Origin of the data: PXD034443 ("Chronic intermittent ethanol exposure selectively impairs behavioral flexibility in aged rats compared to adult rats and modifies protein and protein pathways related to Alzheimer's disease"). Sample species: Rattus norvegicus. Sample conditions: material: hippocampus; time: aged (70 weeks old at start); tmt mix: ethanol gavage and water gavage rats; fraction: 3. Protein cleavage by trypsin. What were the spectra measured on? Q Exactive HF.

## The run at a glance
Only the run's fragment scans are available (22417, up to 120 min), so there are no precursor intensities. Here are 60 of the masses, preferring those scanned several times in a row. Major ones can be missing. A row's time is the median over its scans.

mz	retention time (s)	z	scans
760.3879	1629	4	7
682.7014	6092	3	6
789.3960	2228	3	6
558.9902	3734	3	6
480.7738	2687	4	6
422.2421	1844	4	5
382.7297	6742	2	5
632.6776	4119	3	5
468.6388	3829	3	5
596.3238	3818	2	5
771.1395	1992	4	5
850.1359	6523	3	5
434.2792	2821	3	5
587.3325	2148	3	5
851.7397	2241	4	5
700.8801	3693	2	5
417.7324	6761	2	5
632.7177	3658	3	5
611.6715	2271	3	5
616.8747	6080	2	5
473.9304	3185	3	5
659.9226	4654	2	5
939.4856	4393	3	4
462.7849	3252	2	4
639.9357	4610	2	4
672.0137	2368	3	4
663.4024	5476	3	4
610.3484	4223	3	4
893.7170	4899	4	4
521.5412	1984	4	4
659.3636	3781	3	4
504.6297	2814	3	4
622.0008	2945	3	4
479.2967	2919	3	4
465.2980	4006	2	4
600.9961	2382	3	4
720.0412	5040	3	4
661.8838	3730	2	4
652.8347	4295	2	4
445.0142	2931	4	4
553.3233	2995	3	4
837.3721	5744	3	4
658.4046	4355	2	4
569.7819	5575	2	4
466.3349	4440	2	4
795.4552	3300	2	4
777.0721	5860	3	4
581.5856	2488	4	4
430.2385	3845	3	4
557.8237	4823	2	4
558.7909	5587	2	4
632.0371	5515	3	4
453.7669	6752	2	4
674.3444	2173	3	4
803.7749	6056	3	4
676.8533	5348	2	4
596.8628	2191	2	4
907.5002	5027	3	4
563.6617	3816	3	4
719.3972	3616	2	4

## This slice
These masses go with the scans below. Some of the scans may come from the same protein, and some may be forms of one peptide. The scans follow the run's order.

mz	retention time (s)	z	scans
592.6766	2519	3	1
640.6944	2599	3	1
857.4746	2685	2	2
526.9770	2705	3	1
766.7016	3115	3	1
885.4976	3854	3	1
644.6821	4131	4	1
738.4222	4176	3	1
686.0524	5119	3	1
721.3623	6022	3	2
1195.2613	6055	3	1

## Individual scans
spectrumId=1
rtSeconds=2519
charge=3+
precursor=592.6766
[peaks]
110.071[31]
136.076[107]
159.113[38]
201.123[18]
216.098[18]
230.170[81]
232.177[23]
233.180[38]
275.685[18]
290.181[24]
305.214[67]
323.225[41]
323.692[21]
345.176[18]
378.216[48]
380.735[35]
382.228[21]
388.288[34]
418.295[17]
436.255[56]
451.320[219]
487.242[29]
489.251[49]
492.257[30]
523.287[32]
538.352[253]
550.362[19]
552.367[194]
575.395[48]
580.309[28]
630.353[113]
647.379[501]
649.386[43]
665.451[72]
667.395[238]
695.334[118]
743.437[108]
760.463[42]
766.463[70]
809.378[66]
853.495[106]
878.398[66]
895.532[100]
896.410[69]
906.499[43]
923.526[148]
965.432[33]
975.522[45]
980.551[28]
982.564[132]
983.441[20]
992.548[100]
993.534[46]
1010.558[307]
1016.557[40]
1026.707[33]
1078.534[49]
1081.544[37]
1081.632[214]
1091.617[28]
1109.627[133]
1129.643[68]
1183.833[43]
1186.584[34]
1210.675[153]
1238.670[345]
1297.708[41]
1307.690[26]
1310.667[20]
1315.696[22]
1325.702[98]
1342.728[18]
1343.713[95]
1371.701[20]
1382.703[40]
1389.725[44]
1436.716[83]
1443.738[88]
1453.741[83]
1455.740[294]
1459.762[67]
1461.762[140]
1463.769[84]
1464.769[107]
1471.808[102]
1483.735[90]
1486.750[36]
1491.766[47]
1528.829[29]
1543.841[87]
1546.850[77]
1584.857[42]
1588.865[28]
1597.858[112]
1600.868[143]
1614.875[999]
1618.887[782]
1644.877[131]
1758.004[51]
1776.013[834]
Leading candidate: [TMTpro]-RADLYSVESK[TMTpro] - 0.99
Assigned peaks:
136.076	immonium Y
305.214	tag ion
380.735	b4^2
451.320	y1
538.352	y2
630.353	b3-NH3
647.379	b3
649.386	y3-H2O
667.395	y3
743.437	b4-NH3
760.463	b4
766.463	y4
853.495	y5
895.532	a5
906.499	b5-NH3
923.526	b5
982.564	a6
992.548	b6-H2O
993.534	b6-NH3
1010.558	b6
1016.557	y6
1081.632	a7
1091.617	b7-H2O
1109.627	b7
1129.643	y7
1210.675	a8
1238.670	b8
1297.708	a9
1307.690	b9-H2O
1315.696	y9
1325.702	b9
1776.013	parent

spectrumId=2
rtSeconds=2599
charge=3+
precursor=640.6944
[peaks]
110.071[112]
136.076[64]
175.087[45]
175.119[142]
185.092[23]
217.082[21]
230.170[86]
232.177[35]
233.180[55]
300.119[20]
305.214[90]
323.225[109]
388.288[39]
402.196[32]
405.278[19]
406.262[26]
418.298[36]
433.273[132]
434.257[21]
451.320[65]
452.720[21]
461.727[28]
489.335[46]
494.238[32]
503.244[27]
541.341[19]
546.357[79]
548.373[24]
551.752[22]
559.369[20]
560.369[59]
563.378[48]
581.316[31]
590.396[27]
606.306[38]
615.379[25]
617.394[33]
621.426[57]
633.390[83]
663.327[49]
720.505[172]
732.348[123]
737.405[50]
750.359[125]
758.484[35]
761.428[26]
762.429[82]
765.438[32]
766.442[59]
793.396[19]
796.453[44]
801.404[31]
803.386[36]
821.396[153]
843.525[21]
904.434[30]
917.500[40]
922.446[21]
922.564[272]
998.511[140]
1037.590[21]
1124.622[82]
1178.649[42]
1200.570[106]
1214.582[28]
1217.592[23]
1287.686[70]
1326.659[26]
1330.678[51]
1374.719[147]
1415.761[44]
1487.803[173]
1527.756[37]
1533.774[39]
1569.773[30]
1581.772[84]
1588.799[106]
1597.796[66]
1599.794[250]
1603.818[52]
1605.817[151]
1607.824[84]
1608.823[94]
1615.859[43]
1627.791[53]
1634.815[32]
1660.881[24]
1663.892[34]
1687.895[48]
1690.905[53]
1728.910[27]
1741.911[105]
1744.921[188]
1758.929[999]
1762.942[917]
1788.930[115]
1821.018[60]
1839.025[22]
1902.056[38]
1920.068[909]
Leading candidate: [TMTpro]-QLSYSDSDLK[TMTpro]R - 0.99
Assigned peaks:
136.076	immonium Y
175.119	y1
305.214	tag ion
405.278	a1
433.273	b1
546.357	b2
590.396	y2-NH3
615.379	b3-H2O
633.390	b3
720.505	y3
796.453	b4
922.564	y5
998.511	b6
1037.590	y6
1124.622	y7
1200.570	b8
1287.686	y8
1374.719	y9
1487.803	y10
1920.068	parent

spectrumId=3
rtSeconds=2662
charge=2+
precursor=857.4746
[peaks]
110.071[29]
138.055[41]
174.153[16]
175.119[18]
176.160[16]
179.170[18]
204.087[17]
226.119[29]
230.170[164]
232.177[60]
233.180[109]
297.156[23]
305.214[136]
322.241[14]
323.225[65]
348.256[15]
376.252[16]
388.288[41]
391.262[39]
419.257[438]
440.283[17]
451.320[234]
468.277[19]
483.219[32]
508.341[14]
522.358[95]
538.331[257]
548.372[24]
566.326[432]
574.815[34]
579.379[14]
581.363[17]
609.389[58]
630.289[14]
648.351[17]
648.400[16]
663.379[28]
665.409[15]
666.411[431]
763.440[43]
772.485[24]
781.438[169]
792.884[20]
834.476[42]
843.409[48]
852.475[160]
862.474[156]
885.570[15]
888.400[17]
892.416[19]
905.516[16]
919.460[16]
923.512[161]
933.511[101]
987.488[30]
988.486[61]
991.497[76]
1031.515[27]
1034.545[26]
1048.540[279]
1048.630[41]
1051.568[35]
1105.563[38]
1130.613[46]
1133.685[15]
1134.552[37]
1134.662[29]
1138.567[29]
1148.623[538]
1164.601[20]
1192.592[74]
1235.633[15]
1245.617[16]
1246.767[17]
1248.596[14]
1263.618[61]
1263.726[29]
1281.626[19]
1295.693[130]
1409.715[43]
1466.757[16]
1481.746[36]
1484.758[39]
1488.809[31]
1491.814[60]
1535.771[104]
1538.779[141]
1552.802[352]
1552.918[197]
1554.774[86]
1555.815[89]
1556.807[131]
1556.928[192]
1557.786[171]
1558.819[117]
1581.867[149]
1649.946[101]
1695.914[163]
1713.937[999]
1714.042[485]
Leading candidate: [TMTpro]-NFPQAAN[Deamidated]GSAK[TMTpro] - 0.99
Assigned peaks:
226.119	internal-PQ
297.156	internal-PQA
305.214	tag ion
391.262	a1
419.257	b1
451.320	y1
483.219	internal-PQAAN[Deamidated]
522.358	y2
538.331	a2
566.326	b2
574.815	y9^2
609.389	y3
648.351	y10^2
648.400	y4-H2O
663.379	b3
666.411	y4
781.438	y5
834.476	a5
852.475	y6
862.474	b5
905.516	a6
923.512	y7
933.511	b6
1031.515	b7-NH3
1034.545	y8-NH3
1048.540	b7
1051.568	y8
1105.563	b8
1130.613	y9-H2O
1148.623	y9
1164.601	a9
1192.592	b9
1235.633	a10
1245.617	b10-H2O
1263.618	b10
1295.693	y10
1713.937	parent

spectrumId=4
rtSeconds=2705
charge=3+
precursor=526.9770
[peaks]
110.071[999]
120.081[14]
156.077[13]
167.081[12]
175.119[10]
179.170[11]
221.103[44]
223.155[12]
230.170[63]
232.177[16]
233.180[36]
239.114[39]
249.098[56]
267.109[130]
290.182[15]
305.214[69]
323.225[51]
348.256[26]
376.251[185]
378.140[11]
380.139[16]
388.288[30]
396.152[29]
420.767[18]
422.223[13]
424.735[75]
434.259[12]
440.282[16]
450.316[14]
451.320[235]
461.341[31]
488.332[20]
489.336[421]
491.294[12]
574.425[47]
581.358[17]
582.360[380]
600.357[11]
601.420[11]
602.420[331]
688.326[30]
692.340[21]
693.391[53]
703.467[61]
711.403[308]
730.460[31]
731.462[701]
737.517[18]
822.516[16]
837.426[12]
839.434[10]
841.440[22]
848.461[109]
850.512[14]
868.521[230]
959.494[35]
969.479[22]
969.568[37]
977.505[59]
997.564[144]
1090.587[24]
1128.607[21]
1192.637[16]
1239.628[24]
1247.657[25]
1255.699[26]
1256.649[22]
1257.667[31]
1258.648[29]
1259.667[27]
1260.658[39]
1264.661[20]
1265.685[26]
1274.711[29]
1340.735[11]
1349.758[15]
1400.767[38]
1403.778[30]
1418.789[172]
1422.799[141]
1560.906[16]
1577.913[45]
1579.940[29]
Leading candidate: [TMTpro]-ALIEHEMK[TMTpro] - 0.99
Assigned peaks:
110.071	immonium H
239.114	internal-EH-CO
249.098	internal-EH-H2O
267.109	internal-EH
305.214	tag ion
348.256	a1
376.251	b1
378.140	internal-EHE-H2O
396.152	internal-EHE
424.735	y4^2
451.320	y1
461.341	a2
489.336	b2
574.425	a3
582.360	y2
602.420	b3
693.391	y3-H2O
703.467	a4
711.403	y3
731.462	b4
848.461	y4
850.512	b5-H2O
868.521	b5
959.494	y5-H2O
969.568	a6
977.505	y5
997.564	b6
1090.587	y6
1128.607	b7

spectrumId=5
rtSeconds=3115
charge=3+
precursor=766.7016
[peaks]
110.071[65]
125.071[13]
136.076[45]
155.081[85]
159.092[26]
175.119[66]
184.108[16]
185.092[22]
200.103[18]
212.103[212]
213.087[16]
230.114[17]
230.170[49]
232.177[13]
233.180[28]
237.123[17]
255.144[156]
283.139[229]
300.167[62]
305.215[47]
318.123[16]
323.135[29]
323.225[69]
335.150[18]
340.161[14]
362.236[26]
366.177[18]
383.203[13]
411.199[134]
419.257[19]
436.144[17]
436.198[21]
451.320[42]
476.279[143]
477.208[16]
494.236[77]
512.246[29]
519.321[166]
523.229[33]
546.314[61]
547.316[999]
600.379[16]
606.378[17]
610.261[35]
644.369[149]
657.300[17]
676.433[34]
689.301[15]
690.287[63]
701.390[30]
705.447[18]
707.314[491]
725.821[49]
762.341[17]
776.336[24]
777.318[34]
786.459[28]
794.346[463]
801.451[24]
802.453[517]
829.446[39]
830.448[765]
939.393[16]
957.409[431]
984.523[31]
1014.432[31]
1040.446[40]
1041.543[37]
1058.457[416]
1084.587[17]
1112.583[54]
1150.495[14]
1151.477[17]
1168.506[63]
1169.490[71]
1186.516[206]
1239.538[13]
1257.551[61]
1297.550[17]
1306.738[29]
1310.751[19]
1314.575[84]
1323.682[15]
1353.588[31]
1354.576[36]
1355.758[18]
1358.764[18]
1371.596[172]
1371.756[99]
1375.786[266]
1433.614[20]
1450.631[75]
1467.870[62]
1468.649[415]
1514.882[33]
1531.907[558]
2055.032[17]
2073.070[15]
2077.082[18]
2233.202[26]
Leading candidate: [TMTpro]-GGGAPWPGGAQTYSPSSTC[Carbamidomethyl]R - 0.99
Assigned peaks:
136.076	immonium Y
155.081	internal-PG
159.092	immonium W
175.119	y1
185.092	internal-SP
200.103	internal-AQ
212.103	internal-PGG
230.114	internal-QT
283.139	internal-GGAP
305.215	tag ion
318.123	y2-NH3
335.150	y2
362.236	b1
411.199	internal-PGGAQ
419.257	b2
436.198	y3
476.279	b3
512.246	internal-PGGAQT
519.321	a4
523.229	y4
547.316	b4
610.261	y5
644.369	b5
689.301	y6-H2O
690.287	y6-NH3
707.314	y6
725.821	y14-H2O^2
776.336	y7-H2O
777.318	y7-NH3
794.346	y7
802.453	a6
830.448	b6
939.393	y8-H2O
957.409	y8
984.523	b8
1040.446	y9-H2O
1041.543	b9
1058.457	y9
1084.587	a10
1112.583	b10
1168.506	y10-H2O
1169.490	y10-NH3
1186.516	y10
1239.538	y11-H2O
1257.551	y11
1297.550	y12-NH3
1314.575	y12
1323.682	b12-H2O
1353.588	y13-H2O
1354.576	y13-NH3
1371.596	y13
1450.631	y14-H2O
1468.649	y14

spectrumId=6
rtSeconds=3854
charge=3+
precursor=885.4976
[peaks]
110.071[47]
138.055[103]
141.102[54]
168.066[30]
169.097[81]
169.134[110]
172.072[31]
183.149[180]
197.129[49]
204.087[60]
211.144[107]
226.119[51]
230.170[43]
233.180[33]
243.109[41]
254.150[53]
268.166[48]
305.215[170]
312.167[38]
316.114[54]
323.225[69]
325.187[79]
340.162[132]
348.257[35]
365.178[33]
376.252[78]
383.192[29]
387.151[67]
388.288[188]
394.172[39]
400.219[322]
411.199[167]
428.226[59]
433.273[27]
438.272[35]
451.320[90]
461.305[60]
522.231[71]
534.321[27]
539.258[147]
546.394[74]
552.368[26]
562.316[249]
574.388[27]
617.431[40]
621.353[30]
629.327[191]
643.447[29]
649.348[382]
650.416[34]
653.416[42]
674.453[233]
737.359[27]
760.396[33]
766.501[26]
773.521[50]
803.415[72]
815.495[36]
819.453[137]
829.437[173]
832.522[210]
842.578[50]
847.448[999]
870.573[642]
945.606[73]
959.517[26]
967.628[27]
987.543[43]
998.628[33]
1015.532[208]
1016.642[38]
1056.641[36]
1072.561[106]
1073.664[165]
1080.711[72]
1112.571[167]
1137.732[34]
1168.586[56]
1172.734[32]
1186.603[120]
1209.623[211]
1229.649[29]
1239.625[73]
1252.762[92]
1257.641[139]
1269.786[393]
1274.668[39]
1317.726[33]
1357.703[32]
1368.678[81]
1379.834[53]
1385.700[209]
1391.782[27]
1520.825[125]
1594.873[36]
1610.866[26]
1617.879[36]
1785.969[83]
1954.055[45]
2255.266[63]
Leading candidate: [TMTpro]-AGESPTPAGNAQPVGALK[TMTpro]PIGN - 0.99
Assigned peaks:
141.102	internal-PA-CO
169.097	internal-PA
169.134	internal-PV-CO
172.072	y2-H2O
183.149	internal-PI-CO
197.129	internal-PV
211.144	internal-PI
226.119	internal-QP
243.109	internal-AGN
254.150	internal-PVG
268.166	internal-PIG
305.215	tag ion
325.187	internal-QPV
340.162	internal-PAGN
348.257	a1
376.252	b1
383.192	y4-NH3
400.219	y4
411.199	internal-NAQP
433.273	b2
438.272	internal-PVGAL
534.321	a3
539.258	internal-PAGNAQ
546.394	internal-LK[TMTpro]
562.316	b3
617.431	internal-ALK[TMTpro]
621.353	a4
643.447	internal-LK[TMTpro]P
649.348	b4
674.453	internal-GALK[TMTpro]
815.495	y5-NH3
819.453	a6
829.437	b6-H2O
832.522	y5
847.448	b6
870.573	internal-PVGALK[TMTpro]
945.606	y6
987.543	a8
1015.532	b8
1016.642	y7
1056.641	y8-NH3
1072.561	b9
1073.664	y8
1168.586	b10-H2O
1172.734	y9
1186.603	b10
1229.649	a11
1239.625	b11-H2O
1252.762	y10-NH3
1257.641	b11
1269.786	y10
1357.703	a12
1368.678	b12-NH3
1385.700	b12
2255.266	b18

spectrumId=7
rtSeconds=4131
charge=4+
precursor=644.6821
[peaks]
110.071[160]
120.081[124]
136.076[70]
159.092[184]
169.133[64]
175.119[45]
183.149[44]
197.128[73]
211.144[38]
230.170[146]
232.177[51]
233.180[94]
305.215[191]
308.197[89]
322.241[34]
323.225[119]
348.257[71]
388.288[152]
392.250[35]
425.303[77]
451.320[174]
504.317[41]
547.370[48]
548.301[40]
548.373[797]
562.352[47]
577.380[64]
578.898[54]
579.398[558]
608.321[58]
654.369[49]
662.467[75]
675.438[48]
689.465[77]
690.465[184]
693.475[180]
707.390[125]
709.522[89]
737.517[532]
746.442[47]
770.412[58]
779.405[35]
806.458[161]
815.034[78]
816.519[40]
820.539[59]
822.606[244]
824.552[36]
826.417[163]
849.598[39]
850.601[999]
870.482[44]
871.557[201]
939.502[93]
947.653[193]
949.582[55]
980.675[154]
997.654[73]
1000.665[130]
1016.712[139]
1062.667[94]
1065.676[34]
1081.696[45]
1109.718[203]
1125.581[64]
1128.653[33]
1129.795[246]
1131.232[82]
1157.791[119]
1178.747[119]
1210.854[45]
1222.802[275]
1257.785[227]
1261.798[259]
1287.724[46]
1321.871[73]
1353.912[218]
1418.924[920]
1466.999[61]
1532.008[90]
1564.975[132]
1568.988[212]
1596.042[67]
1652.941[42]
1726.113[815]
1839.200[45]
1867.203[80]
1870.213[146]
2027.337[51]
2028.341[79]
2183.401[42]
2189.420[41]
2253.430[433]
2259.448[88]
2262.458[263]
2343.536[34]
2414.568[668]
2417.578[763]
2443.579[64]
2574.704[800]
Leading candidate: [TMTpro]-K[TMTpro]LPPLPVIEK[TMTpro]PK[TMTpro] - 0.99
Assigned peaks:
169.133	internal-PV-CO
183.149	internal-LP-CO
197.128	internal-PV
211.144	internal-LP
305.215	tag ion
308.197	internal-LPP
451.320	y1
504.317	internal-PPLPV
548.373	y2
562.352	internal-EK[TMTpro]
579.398	b5^2
675.438	internal-IEK[TMTpro]
709.522	a1
737.517	b1
815.034	y9^2
822.606	a2
850.601	b2
871.557	internal-PVIEK[TMTpro]
947.653	b3
980.675	y3
1109.718	y4
1129.795	a5
1157.791	b5
1222.802	y5
1321.871	y6
1353.912	b7
1418.924	y7
1466.999	b8
1532.008	y8
1596.042	b9
1726.113	y10
1839.200	y11
2028.341	b10

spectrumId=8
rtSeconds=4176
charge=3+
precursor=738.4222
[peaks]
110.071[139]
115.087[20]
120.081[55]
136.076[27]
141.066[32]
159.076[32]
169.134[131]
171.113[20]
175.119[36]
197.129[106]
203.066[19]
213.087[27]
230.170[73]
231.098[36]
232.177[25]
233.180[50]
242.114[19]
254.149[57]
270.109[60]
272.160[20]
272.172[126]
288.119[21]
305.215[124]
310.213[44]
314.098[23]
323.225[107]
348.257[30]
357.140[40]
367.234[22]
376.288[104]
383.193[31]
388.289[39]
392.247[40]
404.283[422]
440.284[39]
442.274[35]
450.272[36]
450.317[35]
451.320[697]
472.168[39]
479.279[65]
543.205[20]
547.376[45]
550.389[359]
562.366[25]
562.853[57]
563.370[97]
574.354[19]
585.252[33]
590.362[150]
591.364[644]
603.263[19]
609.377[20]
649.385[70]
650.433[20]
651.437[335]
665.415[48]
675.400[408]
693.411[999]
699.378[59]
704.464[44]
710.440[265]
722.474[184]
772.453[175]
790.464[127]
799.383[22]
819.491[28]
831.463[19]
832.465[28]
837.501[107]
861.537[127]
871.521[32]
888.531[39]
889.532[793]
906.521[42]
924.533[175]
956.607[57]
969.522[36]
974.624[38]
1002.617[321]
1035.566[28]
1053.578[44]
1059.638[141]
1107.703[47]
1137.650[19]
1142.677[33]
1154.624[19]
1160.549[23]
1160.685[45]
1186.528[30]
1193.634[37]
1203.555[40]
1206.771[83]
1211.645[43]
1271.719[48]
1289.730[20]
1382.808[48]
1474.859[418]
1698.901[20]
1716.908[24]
Leading candidate: [TMTpro]-SSLTPVLGTESDATVK[TMTpro] - 0.99
Assigned peaks:
141.066	internal-GT-H2O
159.076	internal-GT
169.134	internal-PV-CO
171.113	internal-LG
197.129	internal-PV
203.066	internal-SD
213.087	internal-TE-H2O
231.098	internal-TE
254.149	internal-LGT-H2O
270.109	internal-GTE-H2O
272.160	internal-LGT
288.119	internal-GTE
305.215	tag ion
310.213	internal-PVL
367.234	internal-PVLG
392.247	b1
451.320	y1
479.279	b2
550.389	y2
574.354	b3-H2O
651.437	y3
665.415	a4
675.400	b4-H2O
693.411	b4
704.464	y4-H2O
722.474	y4
772.453	b5-H2O
790.464	b5
819.491	y5-H2O
837.501	y5
861.537	a6
871.521	b6-H2O
889.532	b6
906.521	y6-H2O
924.533	y6
974.624	a7
1002.617	b7
1035.566	y7-H2O
1053.578	y7
1059.638	b8
1142.677	b9-H2O
1154.624	y8
1160.685	b9
1193.634	y9-H2O
1211.645	y9
1271.719	b10-H2O
1289.730	b10

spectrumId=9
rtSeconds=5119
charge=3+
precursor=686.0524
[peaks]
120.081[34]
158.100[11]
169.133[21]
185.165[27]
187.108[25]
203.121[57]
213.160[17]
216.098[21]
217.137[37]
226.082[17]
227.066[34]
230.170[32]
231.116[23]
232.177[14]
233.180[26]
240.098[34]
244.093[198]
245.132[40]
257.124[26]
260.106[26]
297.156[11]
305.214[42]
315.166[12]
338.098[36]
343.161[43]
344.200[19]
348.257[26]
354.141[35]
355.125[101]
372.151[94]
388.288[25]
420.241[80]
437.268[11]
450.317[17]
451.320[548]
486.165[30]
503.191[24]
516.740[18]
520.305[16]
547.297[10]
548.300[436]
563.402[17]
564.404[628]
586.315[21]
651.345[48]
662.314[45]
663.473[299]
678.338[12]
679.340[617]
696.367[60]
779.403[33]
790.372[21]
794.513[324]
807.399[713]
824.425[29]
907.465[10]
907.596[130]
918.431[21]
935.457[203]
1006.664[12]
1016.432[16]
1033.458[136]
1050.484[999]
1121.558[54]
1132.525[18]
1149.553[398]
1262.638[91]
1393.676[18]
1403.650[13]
Leading candidate: [TMTpro]-DQMQQDVIMVLK[TMTpro] - 0.99
Assigned peaks:
185.165	internal-VI-CO
203.121	internal-MV-CO
213.160	internal-VI
216.098	internal-QD-CO
217.137	internal-IM-CO
231.116	internal-MV
244.093	internal-QD
245.132	internal-IM
257.124	internal-QQ
260.106	internal-QM
305.214	tag ion
343.161	internal-QDV
344.200	internal-VIM
372.151	internal-QQD
420.241	b1
451.320	y1
503.191	internal-MQQD
520.305	a2
548.300	b2
564.404	y2
651.345	a3
662.314	b3-NH3
663.473	y3
679.340	b3
779.403	a4
790.372	b4-NH3
794.513	y4
807.399	b4
907.465	a5
907.596	y5
918.431	b5-NH3
935.457	b5
1006.664	y6
1033.458	b6-NH3
1050.484	b6
1121.558	a7
1132.525	b7-NH3
1149.553	b7
1262.638	b8
1393.676	b9

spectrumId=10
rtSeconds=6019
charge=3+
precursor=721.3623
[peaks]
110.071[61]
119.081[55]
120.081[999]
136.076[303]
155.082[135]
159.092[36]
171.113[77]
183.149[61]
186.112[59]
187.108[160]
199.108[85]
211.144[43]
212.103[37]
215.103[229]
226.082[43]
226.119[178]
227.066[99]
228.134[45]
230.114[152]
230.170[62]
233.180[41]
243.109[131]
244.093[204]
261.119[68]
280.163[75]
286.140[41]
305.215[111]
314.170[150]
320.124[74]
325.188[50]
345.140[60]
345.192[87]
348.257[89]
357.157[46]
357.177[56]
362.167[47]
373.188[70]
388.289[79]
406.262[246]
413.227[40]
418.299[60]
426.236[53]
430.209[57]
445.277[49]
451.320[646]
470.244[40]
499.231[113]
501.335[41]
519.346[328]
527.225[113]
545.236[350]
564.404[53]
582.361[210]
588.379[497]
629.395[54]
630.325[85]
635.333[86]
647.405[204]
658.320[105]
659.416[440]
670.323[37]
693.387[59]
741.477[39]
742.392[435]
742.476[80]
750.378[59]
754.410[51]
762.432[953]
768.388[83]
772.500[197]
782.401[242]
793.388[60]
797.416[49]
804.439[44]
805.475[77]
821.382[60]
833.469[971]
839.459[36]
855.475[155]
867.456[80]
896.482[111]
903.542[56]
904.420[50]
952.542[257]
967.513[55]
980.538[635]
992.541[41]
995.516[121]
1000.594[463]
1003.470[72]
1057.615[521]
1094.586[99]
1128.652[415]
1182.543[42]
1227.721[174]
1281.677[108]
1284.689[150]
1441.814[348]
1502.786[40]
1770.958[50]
Leading candidate: [TMTpro]-TLQDAFPGAFGDLYTQN - 0.99
Assigned peaks:
120.081	immonium F
136.076	immonium Y
226.119	internal-PGA
243.109	y2-H2O
244.093	y2-NH3
261.119	y2
286.140	internal-GDL
305.215	tag ion
320.124	internal-FGD
345.140	y3-NH3
357.177	internal-LQD
362.167	y3
373.188	internal-AFPG
406.262	b1
430.209	internal-PGAFG
501.335	b2-H2O
519.346	b2
545.236	internal-PGAFGD
629.395	b3-H2O
647.405	b3
762.432	b4
805.475	a5
833.469	b5
952.542	a6
980.538	b6
1182.543	y11

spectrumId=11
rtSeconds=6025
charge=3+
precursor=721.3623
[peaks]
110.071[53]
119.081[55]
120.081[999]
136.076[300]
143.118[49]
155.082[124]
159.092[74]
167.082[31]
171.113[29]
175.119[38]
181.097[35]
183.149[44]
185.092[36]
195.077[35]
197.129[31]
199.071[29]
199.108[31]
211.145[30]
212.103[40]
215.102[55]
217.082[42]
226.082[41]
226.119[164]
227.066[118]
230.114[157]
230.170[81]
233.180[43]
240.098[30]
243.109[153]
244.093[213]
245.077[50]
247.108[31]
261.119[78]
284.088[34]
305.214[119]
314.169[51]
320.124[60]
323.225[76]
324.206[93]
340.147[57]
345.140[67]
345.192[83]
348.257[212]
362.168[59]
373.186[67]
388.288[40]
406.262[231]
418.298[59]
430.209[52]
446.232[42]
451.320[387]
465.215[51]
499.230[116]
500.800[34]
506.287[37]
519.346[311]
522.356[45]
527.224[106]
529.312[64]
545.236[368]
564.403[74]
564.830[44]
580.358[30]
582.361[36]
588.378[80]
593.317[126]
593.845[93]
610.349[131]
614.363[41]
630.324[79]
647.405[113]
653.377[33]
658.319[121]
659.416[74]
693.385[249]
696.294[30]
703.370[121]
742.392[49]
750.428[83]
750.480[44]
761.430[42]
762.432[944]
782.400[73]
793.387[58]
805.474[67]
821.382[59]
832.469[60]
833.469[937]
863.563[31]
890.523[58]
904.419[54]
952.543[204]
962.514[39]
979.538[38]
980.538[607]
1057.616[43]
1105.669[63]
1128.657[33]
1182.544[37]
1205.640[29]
The same precursor as scan 10 and at about the same time. The peaks in common include scan 10's b2, b3, b4, b5, b6, y2, y3 and y11.
Leading candidate: [TMTpro]-TLQDAFPGAFGDLYTQN - 0.99
Assigned peaks:
120.081	immonium F
136.076	immonium Y
155.082	internal-PG
212.103	internal-TQ-H2O
226.119	internal-PGA
230.114	internal-TQ
243.109	y2-H2O
244.093	y2-NH3
261.119	y2
305.214	tag ion
320.124	internal-FGD
345.140	y3-NH3
362.168	y3
373.186	internal-AFPG
406.262	b1
430.209	internal-PGAFG
519.346	b2
545.236	internal-PGAFGD
647.405	b3
762.432	b4
805.474	a5
833.469	b5
952.543	a6
980.538	b6
1182.544	y11
1205.640	b9

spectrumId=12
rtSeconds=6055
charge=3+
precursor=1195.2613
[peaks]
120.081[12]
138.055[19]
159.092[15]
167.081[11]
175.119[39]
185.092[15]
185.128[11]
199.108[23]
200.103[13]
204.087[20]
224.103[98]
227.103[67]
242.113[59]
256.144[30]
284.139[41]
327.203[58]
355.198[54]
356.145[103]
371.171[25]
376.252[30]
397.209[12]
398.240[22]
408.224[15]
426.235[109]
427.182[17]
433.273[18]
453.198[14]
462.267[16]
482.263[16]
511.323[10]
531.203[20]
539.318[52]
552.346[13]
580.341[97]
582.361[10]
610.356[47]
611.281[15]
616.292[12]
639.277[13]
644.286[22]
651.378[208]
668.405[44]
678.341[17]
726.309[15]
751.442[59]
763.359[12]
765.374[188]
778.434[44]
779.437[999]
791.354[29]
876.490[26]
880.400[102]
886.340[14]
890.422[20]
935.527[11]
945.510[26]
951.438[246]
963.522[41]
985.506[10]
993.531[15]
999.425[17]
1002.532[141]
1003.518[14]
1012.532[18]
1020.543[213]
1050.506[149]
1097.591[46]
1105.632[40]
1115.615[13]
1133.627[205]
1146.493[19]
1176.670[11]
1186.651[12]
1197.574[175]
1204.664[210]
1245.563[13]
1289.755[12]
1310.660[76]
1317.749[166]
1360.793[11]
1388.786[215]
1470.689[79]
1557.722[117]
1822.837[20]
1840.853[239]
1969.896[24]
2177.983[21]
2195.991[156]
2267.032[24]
Leading candidate: [TMTpro]-AGFAQPSGLALAPEEPWSC[Carbamidomethyl]LFVADSESSTVR - 0.99
Assigned peaks:
120.081	immonium F
159.092	immonium W
167.081	internal-PS-H2O
175.119	y1
185.092	internal-PS
185.128	internal-LA
199.108	internal-PE-CO
200.103	internal-AQ
224.103	internal-PSG-H2O
227.103	internal-PE
242.113	internal-PSG
256.144	internal-PW-CO
284.139	internal-PW
355.198	internal-PSGL
356.145	internal-PEE
371.171	internal-PWS
376.252	b1
426.235	internal-PSGLA
427.182	internal-APEE
433.273	b2
453.198	internal-PEEP
462.267	y4
531.203	internal-PWSC[Carbamidomethyl]
539.318	internal-PSGLAL
552.346	a3
580.341	b3
639.277	internal-PEEPW
644.286	internal-PWSC[Carbamidomethyl]L
651.378	b4
678.341	y6
726.309	internal-PEEPWS
751.442	a5
765.374	y7
779.437	b5
791.354	internal-PWSC[Carbamidomethyl]LF
876.490	b6
880.400	y8
935.527	a7
945.510	b7-H2O
951.438	y9
963.522	b7
1002.532	b8-H2O
1003.518	b8-NH3
1020.543	b8
1050.506	y10
1105.632	a9
1115.615	b9-H2O
1133.627	b9
1176.670	a10
1186.651	b10-H2O
1197.574	y11
1204.664	b10
1289.755	a11
1310.660	y12
1317.749	b11
1360.793	a12
1388.786	b12
1470.689	y13
1557.722	y14
1822.837	y16-H2O
1840.853	y16
1969.896	y17
2177.983	y19-H2O
2195.991	y19
2267.032	y20

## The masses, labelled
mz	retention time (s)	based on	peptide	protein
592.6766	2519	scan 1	[TMTpro]-RADLYSVESK[TMTpro]	Nit2
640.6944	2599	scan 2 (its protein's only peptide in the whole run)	[TMTpro]-QLSYSDSDLK[TMTpro]R	Ptpdc1 (rests on one peptide)
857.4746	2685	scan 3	[TMTpro]-NFPQAAN[Deamidated]GSAK[TMTpro]	Lypla2
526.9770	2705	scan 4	[TMTpro]-ALIEHEMK[TMTpro]	Lypla2
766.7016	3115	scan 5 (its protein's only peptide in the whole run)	[TMTpro]-GGGAPWPGGAQTYSPSSTC[Carbamidomethyl]R	Mtss2 (rests on one peptide)
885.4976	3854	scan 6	[TMTpro]-AGESPTPAGNAQPVGALK[TMTpro]PIGN	Mylk
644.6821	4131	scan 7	[TMTpro]-K[TMTpro]LPPLPVIEK[TMTpro]PK[TMTpro]	Stau2
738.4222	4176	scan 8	[TMTpro]-SSLTPVLGTESDATVK[TMTpro]	Mylk
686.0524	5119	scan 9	[TMTpro]-DQMQQDVIMVLK[TMTpro]	Nbea
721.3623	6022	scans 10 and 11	[TMTpro]-TLQDAFPGAFGDLYTQN	Gpc1
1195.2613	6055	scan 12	[TMTpro]-AGFAQPSGLALAPEEPWSC[Carbamidomethyl]LFVADSESSTVR	Nhlrc2

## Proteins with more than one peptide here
- Scans 3 and 4: 2 peptides of Acyl-protein thioesterase 2 (Lypla2, Q9QYL8). These scans cover residues 101-108 and 154-164 of its 231 residues.
- Scans 6 and 8: 2 peptides of Myosin light chain kinase, smooth muscle (Mylk, D3ZFU9). These scans cover residues 1003-1024 and 1251-1266 of its 1961 residues.